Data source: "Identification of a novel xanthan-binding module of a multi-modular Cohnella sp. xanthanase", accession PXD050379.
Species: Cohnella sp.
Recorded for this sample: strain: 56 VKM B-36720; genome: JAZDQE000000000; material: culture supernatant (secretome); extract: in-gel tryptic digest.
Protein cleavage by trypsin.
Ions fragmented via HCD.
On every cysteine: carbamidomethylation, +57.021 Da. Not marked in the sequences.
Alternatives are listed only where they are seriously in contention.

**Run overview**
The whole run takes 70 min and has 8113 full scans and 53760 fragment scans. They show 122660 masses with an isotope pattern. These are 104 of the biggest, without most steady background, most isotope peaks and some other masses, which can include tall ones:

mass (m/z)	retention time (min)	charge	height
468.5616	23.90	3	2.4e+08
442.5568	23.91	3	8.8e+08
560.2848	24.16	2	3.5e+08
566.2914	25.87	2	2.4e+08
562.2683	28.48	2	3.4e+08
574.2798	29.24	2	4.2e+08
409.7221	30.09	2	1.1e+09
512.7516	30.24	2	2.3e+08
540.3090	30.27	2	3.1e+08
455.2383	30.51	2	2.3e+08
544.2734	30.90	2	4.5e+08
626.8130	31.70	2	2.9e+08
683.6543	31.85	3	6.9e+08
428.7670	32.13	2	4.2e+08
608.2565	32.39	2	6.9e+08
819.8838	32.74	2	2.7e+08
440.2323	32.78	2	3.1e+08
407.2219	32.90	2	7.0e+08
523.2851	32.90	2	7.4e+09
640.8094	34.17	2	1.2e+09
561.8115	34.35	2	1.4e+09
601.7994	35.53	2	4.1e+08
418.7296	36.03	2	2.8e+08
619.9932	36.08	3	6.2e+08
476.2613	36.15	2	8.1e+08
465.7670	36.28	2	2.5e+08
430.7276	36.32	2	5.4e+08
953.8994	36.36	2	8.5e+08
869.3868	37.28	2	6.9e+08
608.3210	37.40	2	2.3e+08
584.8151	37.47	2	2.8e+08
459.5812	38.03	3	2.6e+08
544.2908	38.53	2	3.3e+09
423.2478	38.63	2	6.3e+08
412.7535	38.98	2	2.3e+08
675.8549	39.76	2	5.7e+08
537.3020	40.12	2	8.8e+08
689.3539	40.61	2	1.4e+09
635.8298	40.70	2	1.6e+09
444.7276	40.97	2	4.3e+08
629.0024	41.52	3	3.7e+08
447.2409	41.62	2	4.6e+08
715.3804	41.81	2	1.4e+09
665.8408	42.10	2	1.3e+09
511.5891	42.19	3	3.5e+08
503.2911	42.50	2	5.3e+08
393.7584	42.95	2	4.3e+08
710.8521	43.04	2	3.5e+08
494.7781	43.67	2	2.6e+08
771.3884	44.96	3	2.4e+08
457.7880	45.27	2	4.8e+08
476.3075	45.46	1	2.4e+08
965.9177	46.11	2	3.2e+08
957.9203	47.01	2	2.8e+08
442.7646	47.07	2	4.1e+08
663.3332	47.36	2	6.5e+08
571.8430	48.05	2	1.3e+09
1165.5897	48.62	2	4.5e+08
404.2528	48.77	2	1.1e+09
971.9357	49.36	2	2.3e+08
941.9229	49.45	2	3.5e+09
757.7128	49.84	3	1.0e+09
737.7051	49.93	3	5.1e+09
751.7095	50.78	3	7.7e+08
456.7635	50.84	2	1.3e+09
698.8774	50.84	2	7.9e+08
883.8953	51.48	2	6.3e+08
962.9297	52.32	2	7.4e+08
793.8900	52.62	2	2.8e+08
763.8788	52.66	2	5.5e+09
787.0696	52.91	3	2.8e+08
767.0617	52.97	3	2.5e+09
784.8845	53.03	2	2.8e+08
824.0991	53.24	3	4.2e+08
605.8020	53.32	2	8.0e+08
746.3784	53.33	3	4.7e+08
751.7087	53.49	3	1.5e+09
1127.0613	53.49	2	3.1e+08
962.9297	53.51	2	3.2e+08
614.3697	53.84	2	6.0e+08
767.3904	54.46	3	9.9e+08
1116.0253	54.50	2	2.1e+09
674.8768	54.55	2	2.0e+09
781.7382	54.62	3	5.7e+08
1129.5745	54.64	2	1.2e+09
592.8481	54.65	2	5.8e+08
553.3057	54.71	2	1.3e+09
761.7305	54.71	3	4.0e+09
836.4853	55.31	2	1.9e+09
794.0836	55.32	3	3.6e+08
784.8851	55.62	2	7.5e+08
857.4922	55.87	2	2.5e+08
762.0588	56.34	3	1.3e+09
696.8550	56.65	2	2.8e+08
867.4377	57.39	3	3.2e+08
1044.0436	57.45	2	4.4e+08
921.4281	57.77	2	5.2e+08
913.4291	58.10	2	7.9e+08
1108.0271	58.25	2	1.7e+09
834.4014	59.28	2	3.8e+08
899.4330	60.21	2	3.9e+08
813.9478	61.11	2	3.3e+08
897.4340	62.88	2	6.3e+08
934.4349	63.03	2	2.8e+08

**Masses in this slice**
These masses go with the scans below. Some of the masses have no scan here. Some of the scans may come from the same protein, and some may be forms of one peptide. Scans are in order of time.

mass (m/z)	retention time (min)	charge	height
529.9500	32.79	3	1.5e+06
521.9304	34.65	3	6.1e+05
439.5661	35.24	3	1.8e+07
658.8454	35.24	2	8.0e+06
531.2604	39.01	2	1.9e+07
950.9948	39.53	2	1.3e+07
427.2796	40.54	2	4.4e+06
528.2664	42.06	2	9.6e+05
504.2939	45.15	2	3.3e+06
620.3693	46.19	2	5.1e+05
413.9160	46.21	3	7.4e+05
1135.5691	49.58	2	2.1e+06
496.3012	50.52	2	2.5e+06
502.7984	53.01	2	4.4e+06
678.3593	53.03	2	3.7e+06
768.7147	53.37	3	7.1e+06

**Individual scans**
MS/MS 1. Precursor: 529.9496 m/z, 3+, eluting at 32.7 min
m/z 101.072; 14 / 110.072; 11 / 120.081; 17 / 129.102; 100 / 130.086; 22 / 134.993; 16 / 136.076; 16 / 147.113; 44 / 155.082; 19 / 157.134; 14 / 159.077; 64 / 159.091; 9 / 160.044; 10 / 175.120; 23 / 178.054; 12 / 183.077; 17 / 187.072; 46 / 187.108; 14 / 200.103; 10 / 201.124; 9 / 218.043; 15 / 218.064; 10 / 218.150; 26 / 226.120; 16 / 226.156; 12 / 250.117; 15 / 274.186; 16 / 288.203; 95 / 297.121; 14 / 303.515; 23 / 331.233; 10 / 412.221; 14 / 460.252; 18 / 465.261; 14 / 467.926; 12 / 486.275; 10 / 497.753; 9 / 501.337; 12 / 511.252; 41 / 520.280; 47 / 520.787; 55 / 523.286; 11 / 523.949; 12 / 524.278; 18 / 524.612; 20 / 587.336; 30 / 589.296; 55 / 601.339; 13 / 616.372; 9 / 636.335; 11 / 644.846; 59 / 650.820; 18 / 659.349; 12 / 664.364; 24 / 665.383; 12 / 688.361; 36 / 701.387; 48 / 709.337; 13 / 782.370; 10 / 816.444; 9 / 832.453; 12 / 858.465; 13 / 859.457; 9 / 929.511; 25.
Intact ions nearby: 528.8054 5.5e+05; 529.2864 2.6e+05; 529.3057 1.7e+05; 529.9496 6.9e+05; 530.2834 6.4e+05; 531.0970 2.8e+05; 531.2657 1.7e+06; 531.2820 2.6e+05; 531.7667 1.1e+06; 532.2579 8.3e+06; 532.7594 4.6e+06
Labelled peaks:
- 175.12: y1 +R
- 288.20: y2 +L
- 460.25: y4 +GD
- 589.30: y5 +E
- 688.36: y6 +V
- 816.44: y7 +K
- 523.29: y9(2+) +TQ
- 587.34: y10(2+) +K
- 644.85: y11(2+) +D
- 701.39: y12(2+) +I
- 467.93: y12(3+)
- 187.07: b2 +DA
- 650.82: b12(2+)
- 636.34: y11-NH3(2+)
- 159.08: a2
- 523.95: parent-H2O(3+)
- 524.28: parent-NH3(3+)
- 101.07: imm. Q
- 524.61: parent-NH3(3+) isotope
Proposed sequence: DAIDKTQKVEGDLR, firm
Protein: Small ribosomal subunit protein uS13 (rpsM, A0ABT6T9C0, Cohnella hashimotonis)
Probably co-isolated: QANQDGLLAK (2+), giving y1 147.11, b2 200.10, y2 218.15, y3 331.23, y5 501.34, y8 858.47, y9 929.51

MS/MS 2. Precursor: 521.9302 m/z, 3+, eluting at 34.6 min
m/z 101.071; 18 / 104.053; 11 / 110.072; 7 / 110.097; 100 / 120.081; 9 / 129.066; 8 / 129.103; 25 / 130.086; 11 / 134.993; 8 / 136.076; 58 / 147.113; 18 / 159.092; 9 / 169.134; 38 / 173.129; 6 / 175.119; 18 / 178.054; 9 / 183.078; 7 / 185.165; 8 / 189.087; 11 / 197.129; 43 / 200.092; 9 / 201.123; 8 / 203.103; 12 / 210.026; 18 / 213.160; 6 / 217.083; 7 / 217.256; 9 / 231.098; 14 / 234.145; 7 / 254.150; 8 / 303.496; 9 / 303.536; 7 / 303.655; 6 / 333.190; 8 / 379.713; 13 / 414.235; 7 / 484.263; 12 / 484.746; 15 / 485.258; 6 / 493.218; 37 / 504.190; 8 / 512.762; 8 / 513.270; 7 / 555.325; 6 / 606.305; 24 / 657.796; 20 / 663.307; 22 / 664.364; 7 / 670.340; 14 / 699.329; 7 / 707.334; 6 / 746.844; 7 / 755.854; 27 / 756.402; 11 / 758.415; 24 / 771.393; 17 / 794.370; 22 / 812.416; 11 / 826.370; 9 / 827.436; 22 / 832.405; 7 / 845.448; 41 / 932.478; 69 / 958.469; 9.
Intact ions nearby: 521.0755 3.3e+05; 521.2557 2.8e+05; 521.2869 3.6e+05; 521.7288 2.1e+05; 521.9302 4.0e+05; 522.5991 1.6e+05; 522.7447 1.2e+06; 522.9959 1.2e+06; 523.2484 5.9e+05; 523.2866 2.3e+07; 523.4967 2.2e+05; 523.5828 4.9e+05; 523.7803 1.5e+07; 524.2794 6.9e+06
Labelled peaks:
- 175.12: y1 +R
- 333.19: y3 +SA
- 493.22: y4 +C
- 606.31: y5 +I
- 303.66: y5(2+)
- 794.37: y7 +GM
- 555.33: b5
- 827.44: b8 +SQG
- 958.47: b9 +M
- 101.07: imm. Q
- 104.05: imm. M
Proposed sequence: LRGVESQGMICSAR, firm
Protein: Phenylalanine--tRNA ligase beta subunit (pheT, A0ABT6TCS7, Cohnella hashimotonis)

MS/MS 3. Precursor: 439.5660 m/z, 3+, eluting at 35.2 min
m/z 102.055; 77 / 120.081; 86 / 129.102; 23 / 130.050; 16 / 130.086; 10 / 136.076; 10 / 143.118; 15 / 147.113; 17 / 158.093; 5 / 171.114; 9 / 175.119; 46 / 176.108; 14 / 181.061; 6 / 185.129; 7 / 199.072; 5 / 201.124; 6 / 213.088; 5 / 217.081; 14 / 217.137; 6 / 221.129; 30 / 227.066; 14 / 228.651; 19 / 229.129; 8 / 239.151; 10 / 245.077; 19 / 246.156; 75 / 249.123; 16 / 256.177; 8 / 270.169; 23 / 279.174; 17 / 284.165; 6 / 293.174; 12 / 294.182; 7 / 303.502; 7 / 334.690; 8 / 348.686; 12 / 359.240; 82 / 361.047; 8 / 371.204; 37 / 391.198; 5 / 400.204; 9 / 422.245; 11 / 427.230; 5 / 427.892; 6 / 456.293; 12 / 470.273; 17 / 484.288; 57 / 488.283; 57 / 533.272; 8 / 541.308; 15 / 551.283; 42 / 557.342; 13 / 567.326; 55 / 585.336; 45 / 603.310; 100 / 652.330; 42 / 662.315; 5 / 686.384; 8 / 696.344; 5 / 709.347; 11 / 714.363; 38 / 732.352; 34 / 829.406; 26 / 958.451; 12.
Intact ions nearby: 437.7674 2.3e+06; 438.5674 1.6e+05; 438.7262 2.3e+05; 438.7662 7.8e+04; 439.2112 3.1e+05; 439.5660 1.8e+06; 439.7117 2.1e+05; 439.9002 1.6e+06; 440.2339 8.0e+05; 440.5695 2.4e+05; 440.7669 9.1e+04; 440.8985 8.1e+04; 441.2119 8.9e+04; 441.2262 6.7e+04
Labelled peaks:
- 175.12: y1 +R
- 246.16: y2 +A
- 359.24: y3 +L
- 488.28: y4 +E
- 603.31: y5 +D
- 732.35: y6 +E
- 256.18: b2 +VR
- 371.20: b3 +D
- 484.29: b4 +L
- 585.34: b5 +T
- 293.17: b5(2+)
- 829.41: b7 +ED
- 958.45: b8 +E
- 158.09: y1-NH3
- 229.13: y2-NH3
- 470.27: y4-H2O
- 239.15: b2-NH3
- 567.33: b5-H2O
- 284.17: b5-H2O(2+)
- 348.69: b6-H2O(2+)
- 456.29: a4
- 557.34: a5
- 185.13: internal-LA
- 217.08: internal-ED-CO
- 227.07: internal-ED-H2O
- 245.08: internal-ED
- 102.06: imm. E
Proposed sequence: VRDLTEDELAR, firm
Protein: Small ribosomal subunit protein uS13 (rpsM, A0ABT6T9C0, Cohnella hashimotonis)

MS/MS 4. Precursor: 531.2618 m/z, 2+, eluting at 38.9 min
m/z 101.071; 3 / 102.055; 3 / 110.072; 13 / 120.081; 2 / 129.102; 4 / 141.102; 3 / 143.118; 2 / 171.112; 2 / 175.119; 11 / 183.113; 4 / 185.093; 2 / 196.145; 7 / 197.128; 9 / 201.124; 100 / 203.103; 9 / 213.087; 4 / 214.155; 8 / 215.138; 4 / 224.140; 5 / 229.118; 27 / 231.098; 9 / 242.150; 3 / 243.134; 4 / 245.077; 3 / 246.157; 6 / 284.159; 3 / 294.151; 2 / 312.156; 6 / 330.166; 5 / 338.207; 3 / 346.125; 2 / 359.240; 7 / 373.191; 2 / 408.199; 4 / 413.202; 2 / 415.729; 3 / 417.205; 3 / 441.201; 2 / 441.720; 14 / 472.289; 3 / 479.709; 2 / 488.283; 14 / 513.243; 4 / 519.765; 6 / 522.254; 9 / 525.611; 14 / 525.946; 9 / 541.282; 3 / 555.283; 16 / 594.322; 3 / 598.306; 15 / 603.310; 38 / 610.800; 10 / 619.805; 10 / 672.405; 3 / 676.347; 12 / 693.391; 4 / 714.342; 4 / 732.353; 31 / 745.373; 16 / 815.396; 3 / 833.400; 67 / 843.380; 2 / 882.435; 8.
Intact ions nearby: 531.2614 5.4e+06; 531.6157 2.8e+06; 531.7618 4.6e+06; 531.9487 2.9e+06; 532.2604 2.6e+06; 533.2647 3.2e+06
Compared with scan 3, this peptide measures about 255.17 Da lighter. Recurring here: that scan's y1, y2, y3, y4, y5 and y6. Shifted by that mass: that scan's b4 to 229.12 (b2 here), b5 to 330.17 (b3 here).
Labelled peaks:
- 175.12: y1 +R
- 246.16: y2 +A
- 359.24: y3 +L
- 488.28: y4 +E
- 603.31: y5 +D
- 732.35: y6 +E
- 833.40: y7 +T
- 417.21: y7(2+)
- 229.12: b2 +DL
- 330.17: b3 +T
- 714.34: y6-H2O
- 815.40: y7-H2O
- 408.20: y7-H2O(2+)
- 312.16: b3-H2O
- 441.20: b4-H2O
- 201.12: a2
- 522.25: parent-H2O(2+)
- 197.13: internal-LT-H2O
- 203.10: internal-TE-CO
- 213.09: internal-TE-H2O
- 215.14: internal-LT
- 231.10: internal-TE
- 243.13: internal-EL
- 245.08: internal-ED
- 346.13: internal-TED
- 102.06: imm. E
Proposed sequence: DLTEDELAR, firm
Protein: Small ribosomal subunit protein uS13 (rpsM, A0ABT6T9C0, Cohnella hashimotonis)

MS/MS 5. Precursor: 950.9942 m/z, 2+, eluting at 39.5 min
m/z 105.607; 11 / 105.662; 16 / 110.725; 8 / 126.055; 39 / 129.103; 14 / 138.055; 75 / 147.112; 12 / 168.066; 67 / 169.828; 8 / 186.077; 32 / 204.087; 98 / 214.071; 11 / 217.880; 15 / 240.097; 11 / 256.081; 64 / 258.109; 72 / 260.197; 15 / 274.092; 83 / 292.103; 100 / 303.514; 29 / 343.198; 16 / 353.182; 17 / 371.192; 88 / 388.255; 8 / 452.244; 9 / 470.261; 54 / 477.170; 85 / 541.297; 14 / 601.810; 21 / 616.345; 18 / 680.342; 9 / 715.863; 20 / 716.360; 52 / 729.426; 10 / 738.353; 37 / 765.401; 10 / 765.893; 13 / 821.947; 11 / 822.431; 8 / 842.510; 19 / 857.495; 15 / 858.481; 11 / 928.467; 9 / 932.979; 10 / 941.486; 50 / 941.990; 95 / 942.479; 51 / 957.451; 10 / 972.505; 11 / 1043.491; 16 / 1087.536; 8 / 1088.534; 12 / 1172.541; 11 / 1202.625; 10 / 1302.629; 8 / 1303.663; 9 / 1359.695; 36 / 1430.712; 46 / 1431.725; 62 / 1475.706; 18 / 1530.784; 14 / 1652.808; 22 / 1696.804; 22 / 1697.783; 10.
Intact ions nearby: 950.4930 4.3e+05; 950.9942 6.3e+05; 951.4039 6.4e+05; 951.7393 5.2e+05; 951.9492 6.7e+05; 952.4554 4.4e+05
Labelled peaks: -
Proposed sequence: no peptide assigned

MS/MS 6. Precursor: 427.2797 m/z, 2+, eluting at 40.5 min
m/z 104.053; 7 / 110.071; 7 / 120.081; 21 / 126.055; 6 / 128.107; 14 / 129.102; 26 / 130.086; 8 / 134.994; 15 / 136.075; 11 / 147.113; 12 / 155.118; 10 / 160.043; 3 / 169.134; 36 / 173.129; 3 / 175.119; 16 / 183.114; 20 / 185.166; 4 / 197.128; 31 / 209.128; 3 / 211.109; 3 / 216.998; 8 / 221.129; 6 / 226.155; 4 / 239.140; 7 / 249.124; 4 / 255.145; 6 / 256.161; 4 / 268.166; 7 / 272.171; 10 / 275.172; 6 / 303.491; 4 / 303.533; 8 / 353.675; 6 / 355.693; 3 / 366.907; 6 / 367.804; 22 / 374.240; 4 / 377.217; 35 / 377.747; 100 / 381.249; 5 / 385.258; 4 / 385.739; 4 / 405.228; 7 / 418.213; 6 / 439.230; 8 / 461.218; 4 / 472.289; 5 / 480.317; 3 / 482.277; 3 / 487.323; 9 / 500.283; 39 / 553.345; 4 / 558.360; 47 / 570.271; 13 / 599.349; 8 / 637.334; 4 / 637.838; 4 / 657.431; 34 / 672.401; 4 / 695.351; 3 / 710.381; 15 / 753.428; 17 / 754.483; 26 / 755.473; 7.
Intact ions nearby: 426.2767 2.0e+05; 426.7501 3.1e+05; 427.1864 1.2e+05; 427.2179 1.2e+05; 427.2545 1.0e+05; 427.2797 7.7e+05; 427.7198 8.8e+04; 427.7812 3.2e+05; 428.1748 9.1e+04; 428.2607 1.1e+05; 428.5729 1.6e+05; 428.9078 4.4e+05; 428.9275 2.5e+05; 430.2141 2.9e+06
Labelled peaks:
- 147.11: y1 +K
- 275.17: y3 +GA
- 374.24: y4 +V
- 487.32: y5 +L
- 558.36: y6 +A
- 657.43: y7 +V
- 754.48: y8 +P
- 377.75: y8(2+)
- 197.13: b2 +VP
- 480.32: b5 +VAL
- 129.10: y1-H2O
- 130.09: y1-NH3
- 169.13: a2
- 268.17: internal-PVA
- 381.25: internal-PVAL
Proposed sequence: VPVALVGAK, firm
Protein: Phenylalanine--tRNA ligase beta subunit (pheT, A0ABT6TCS7, Cohnella hashimotonis)

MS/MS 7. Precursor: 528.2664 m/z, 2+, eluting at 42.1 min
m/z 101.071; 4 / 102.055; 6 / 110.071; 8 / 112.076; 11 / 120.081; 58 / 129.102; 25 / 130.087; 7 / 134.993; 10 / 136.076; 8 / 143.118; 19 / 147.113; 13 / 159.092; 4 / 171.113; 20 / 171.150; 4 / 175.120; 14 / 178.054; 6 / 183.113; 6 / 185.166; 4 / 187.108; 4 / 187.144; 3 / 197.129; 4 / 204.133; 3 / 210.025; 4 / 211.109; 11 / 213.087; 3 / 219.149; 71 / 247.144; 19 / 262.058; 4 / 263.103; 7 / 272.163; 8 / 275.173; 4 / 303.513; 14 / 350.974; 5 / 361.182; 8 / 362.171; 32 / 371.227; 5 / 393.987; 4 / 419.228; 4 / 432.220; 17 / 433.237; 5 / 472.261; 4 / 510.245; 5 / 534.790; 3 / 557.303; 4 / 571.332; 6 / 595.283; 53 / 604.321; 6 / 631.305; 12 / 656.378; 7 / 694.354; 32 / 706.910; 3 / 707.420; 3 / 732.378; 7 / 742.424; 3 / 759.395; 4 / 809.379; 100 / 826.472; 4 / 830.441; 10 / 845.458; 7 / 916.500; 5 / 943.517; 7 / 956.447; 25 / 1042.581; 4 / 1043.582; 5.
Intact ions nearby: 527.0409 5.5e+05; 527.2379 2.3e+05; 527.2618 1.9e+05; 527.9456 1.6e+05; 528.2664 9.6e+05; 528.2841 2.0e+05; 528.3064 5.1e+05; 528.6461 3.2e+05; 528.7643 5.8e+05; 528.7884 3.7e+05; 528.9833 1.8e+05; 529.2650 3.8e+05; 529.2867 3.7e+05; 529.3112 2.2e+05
Labelled peaks:
- 175.12: y1 +R
- 361.18: y3 +GE
- 432.22: y4 +A
- 595.28: y5 +Y
- 694.35: y6 +V
- 809.38: y7 +D
- 956.45: y8 +F
- 247.14: b2 +VF
- 362.17: b3 +D
- 219.15: a2
- 263.10: internal-FD
- 102.06: imm. E
- 120.08: imm. F
- 136.08: imm. Y
Proposed sequence: VFDVYAGER, good
Protein: Phenylalanine--tRNA ligase beta subunit (pheT, A0ABT6TCS7, Cohnella hashimotonis)

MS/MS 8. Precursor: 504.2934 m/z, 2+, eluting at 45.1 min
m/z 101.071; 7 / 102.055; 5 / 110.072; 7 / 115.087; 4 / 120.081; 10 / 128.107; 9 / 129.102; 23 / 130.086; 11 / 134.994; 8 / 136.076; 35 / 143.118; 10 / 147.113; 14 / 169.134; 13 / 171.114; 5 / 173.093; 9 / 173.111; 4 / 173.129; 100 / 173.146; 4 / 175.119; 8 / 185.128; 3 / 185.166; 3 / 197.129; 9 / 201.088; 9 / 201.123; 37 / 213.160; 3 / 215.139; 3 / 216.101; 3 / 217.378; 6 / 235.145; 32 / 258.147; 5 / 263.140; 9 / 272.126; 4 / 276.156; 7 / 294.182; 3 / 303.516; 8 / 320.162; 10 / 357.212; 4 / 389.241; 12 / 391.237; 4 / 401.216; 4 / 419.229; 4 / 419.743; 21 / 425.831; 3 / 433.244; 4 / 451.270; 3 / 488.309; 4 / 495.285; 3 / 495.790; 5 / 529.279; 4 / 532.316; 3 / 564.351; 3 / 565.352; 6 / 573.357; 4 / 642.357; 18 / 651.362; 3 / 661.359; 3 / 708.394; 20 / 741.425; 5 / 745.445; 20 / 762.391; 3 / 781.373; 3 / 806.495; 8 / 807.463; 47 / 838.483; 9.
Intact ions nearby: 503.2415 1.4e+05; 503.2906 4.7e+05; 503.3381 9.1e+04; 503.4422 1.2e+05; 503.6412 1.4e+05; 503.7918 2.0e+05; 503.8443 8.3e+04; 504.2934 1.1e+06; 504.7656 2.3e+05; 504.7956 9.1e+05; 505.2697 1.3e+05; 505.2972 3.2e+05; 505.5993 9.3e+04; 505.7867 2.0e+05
Labelled peaks:
- 147.11: y1 +K
- 276.16: y2 +E
- 389.24: y3 +L
- 488.31: y4 +V
- 708.39: y6 +GY
- 807.46: y7 +V
- 201.12: b2 +TV
- 357.21: b4 +VG
- 129.10: y1-H2O
- 130.09: y1-NH3
- 258.15: y2-H2O
- 173.13: a2
- 495.29: parent-H2O(2+)
- 185.17: internal-VL-CO
- 213.16: internal-VL
- 235.15: internal-YV-CO
- 263.14: internal-YV
- 320.16: internal-VGY
- 419.23: internal-VVGY
- 433.24: internal-GYVL
- 102.06: imm. E
- 136.08: imm. Y
Proposed sequence: TVVGYVLEK, firm
Protein: Phenylalanine--tRNA ligase beta subunit (pheT, A0ABT6TCS7, Cohnella hashimotonis)

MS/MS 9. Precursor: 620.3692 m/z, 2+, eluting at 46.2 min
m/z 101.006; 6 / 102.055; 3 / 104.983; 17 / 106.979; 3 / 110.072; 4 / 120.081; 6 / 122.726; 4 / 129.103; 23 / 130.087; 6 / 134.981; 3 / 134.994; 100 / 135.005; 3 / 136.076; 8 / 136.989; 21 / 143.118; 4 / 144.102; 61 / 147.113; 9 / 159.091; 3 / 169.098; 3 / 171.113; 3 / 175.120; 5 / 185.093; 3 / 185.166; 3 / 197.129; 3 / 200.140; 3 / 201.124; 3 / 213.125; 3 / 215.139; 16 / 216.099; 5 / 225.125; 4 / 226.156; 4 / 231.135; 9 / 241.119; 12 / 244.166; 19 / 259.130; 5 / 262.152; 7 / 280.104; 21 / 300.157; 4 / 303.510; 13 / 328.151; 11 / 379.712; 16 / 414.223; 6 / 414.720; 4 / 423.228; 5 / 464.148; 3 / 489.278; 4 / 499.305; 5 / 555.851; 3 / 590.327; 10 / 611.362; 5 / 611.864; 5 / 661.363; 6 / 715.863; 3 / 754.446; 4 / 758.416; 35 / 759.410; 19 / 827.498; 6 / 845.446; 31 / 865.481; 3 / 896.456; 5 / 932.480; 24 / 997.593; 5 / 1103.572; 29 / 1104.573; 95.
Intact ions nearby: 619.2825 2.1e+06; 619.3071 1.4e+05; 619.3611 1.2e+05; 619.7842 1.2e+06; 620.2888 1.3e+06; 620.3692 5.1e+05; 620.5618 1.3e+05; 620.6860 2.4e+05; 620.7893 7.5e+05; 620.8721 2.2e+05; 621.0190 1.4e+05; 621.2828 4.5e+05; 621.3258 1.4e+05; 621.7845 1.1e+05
Labelled peaks:
- 147.11: y1 +K
- 244.17: y2 +P
- 827.50: y7
- 997.59: y9 +GI
- 499.31: y9(2+)
- 555.85: y10(2+) +L
- 300.16: b3 +ELG
- 129.10: y1-H2O
- 130.09: y1-NH3
- 226.16: y2-H2O
- 225.13: b2-H2O
- 865.48: b8-H2O
- 102.06: a1
- 215.14: a2
- 611.36: parent-H2O(2+)
- 611.86: parent-NH3(2+)
Proposed sequence: ELGINDKLLPK, good
Protein: Phenylalanine--tRNA ligase beta subunit (pheT, A0ABT6TCS7, Cohnella hashimotonis)

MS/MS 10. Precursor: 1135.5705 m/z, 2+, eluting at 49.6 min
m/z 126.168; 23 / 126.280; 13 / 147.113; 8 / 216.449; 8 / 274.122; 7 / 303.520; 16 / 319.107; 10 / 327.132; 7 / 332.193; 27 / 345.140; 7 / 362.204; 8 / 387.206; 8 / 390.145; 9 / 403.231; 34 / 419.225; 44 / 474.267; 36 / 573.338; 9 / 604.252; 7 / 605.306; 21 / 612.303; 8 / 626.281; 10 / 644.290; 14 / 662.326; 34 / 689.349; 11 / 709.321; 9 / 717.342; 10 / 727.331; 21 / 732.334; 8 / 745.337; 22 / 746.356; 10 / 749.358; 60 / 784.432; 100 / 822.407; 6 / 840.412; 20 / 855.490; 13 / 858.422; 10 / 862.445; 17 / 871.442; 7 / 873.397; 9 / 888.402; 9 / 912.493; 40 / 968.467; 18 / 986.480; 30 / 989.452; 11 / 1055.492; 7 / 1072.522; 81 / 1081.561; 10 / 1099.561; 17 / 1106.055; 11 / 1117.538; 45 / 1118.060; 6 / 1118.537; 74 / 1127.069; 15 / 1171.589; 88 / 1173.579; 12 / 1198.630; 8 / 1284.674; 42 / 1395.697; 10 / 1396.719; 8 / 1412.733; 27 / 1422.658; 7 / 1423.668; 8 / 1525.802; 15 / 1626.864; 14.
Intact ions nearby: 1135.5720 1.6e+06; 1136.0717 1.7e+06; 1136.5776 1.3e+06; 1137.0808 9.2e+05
Labelled peaks:
- 147.11: y1 +K
- 332.19: y3 +GQ
- 403.23: y4 +A
- 474.27: y5 +A
- 573.34: y6 +V
- 784.43: y8 +PN
- 912.49: y10 +GA
- 1072.52: y11 +C
- 1171.59: y12 +V
- 1284.67: y13 +I
- 1412.73: y14 +Q
- 1626.86: y16 +TL
- 644.29: b7
- 745.34: b8 +T
- 858.42: b9 +L
- 986.48: b10 +Q
- 1099.56: b11 +I
- 1198.63: b12 +V
- 1055.49: y11-NH3
- 1395.70: y14-NH3
- 626.28: b7-H2O
- 727.33: b8-H2O
- 840.41: b9-H2O
- 968.47: b10-H2O
- 1081.56: b11-H2O
- 717.34: a8
- 1127.07: parent-NH3(2+)
- 345.14: internal-DAGT
Proposed sequence: IDAGTGETLQIVCGAPNVAAGQK, good
Protein: Phenylalanine--tRNA ligase beta subunit (pheT, A0ABT6TCS7, Cohnella hashimotonis)

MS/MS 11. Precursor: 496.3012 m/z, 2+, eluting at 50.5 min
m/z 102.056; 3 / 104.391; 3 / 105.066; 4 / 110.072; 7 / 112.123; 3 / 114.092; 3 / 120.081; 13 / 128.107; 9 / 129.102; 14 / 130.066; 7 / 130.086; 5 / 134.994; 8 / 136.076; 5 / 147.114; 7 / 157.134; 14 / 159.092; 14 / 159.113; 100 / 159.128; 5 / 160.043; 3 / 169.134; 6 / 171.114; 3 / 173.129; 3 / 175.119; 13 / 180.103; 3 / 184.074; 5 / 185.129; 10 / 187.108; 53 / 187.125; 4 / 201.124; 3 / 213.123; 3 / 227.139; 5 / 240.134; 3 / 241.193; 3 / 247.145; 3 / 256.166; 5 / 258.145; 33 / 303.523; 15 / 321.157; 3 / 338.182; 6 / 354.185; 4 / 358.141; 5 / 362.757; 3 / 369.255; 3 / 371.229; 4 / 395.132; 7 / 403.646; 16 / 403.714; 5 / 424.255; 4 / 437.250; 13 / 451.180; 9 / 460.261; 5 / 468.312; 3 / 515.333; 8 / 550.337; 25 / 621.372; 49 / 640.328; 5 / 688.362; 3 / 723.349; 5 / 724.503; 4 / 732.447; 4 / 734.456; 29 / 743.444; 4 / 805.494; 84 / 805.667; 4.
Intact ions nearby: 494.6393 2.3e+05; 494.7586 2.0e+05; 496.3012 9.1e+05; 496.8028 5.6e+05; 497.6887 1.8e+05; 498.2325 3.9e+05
Labelled peaks:
- 175.12: y1 +R
- 338.18: y2 +Y
- 437.25: y3 +V
- 550.34: y4 +L
- 621.37: y5 +A
- 734.46: y6 +L
- 805.49: y7 +A
- 187.11: b2 +SV
- 258.15: b3 +A
- 371.23: b4 +L
- 321.16: y2-NH3
- 240.13: b3-H2O
- 424.26: b5-H2O
- 159.11: a2
- 157.13: internal-AL-CO
- 171.11: internal-VA
- 185.13: internal-AL
- 256.17: internal-ALA
- 136.08: imm. Y
Proposed sequence: SVALALVYR, firm
Protein: a variant or close relative of Phenylalanine--tRNA ligase beta subunit (pheT, A0ABT6TCS7, Cohnella hashimotonis)

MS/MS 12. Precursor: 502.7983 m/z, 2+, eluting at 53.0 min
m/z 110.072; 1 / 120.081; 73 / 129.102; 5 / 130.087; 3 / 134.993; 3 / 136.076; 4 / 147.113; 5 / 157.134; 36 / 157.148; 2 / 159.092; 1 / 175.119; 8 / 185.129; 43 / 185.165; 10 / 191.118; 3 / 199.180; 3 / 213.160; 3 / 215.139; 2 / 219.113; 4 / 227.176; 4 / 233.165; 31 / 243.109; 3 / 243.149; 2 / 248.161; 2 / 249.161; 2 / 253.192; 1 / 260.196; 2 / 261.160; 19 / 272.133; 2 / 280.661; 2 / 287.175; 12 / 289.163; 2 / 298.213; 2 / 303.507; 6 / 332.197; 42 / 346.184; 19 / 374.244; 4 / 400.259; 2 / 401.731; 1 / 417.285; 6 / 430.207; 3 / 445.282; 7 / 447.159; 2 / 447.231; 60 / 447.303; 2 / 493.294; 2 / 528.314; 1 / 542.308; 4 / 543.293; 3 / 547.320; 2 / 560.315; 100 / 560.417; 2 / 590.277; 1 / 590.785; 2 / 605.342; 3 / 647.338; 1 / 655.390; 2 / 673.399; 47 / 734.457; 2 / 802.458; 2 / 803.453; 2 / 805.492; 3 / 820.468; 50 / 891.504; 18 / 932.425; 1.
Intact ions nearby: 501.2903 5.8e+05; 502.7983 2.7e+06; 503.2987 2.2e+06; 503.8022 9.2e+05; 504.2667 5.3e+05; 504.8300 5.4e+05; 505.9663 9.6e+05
Labelled peaks:
- 175.12: y1 +R
- 289.16: y2 +N
- 346.18: y3 +G
- 447.23: y4 +T
- 560.32: y5 +L
- 280.66: y5(2+)
- 673.40: y6 +L
- 820.47: y7 +F
- 891.50: y8 +A
- 185.13: b2 +LA
- 332.20: b3 +F
- 445.28: b4 +L
- 272.13: y2-NH3
- 430.21: y4-NH3
- 542.31: y5-H2O
- 543.29: y5-NH3
- 655.39: y6-H2O
- 802.46: y7-H2O
- 401.73: y7-H2O(2+)
- 157.13: a2
- 417.29: a4
- 191.12: internal-AF-CO
- 199.18: internal-LL-CO
- 215.14: internal-LT
- 219.11: internal-AF
- 227.18: internal-LL
- 233.17: internal-FL-CO
- 261.16: internal-FL
- 374.24: internal-FLL
- 120.08: imm. F
Proposed sequence: LAFLLTGNR, firm
Protein: Phenylalanine--tRNA ligase beta subunit (pheT, A0ABT6TCS7, Cohnella hashimotonis)

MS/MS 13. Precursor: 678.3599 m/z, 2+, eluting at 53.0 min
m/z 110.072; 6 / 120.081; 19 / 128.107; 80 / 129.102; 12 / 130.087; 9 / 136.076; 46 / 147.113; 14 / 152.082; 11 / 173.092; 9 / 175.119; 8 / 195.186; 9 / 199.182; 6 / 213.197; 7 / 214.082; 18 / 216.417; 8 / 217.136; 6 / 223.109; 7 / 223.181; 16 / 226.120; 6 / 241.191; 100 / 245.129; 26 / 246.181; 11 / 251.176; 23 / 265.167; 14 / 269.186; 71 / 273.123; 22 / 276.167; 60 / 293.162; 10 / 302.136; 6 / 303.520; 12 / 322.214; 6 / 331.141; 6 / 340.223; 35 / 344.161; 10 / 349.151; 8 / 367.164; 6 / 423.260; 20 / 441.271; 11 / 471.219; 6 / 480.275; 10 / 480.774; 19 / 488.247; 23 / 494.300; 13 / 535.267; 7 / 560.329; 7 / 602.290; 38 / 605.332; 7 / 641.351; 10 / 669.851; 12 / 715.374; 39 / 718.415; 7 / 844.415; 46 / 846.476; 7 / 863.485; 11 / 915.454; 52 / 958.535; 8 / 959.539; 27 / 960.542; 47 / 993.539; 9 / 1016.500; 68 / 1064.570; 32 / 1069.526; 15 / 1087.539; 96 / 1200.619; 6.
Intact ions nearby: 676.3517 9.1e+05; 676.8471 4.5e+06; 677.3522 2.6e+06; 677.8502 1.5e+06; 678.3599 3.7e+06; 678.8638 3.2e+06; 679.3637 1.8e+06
Labelled peaks:
- 175.12: y1 +R
- 276.17: y2 +T
- 488.25: y4 +PD
- 602.29: y5 +N
- 715.37: y6 +I
- 844.42: y7 +E
- 915.45: y8 +A
- 1016.50: y9 +T
- 1087.54: y10 +A
- 1200.62: y11 +L
- 269.19: b2 +(ac)-LL
- 340.22: b3 +A
- 441.27: b4 +T
- 641.35: b6 +AE
- 471.22: y4-NH3
- 1069.53: y10-H2O
- 535.27: y10-H2O(2+)
- 251.18: b2-H2O
- 322.21: b3-H2O
- 423.26: b4-H2O
- 494.30: b5-H2O
- 128.11: a1
- 241.19: a2
- 669.85: parent-NH3(2+)
- 173.09: internal-AT
- 302.14: internal-TAE
Proposed sequence: (ac)-LLATAEINPDTR, fair
Protein: Small ribosomal subunit protein uS13 (rpsM, A0ABT6T9C0, Cohnella hashimotonis), if the peptide is right

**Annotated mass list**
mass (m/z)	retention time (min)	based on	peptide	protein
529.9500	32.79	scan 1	DAIDKTQKVEGDLR	rpsM
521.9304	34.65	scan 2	LRGVESQGMICSAR	pheT
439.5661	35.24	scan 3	VRDLTEDELAR	rpsM
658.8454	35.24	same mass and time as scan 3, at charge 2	VRDLTEDELAR	rpsM
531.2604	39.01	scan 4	DLTEDELAR	rpsM
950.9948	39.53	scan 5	unknown	-
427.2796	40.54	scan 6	VPVALVGAK	pheT
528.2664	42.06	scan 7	VFDVYAGER	pheT
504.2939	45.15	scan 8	TVVGYVLEK	pheT
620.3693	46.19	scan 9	ELGINDKLLPK	pheT
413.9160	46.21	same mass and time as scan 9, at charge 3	ELGINDKLLPK	pheT
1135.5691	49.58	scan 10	IDAGTGETLQIVCGAPNVAAGQK	pheT
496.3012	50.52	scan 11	SVALALVYR	a variant or close relative of pheT
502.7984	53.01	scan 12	LAFLLTGNR	pheT
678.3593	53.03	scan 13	(ac)-LLATAEINPDTR (uncertain)	rpsM, if the peptide is right
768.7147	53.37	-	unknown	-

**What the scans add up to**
- Scans 1, 3 and 4: 3 peptides of Small ribosomal subunit protein uS13 (rpsM, A0ABT6T9C0, Cohnella hashimotonis). These scans cover residues 45-55 and 58-71 of its 122 residues. Scan 13 may belong here too.
- Scans 2, 6, 7, 8, 9, 10, 11 and 12: 8 peptides of Phenylalanine--tRNA ligase beta subunit (pheT, A0ABT6TCS7, Cohnella hashimotonis) or of its close relatives.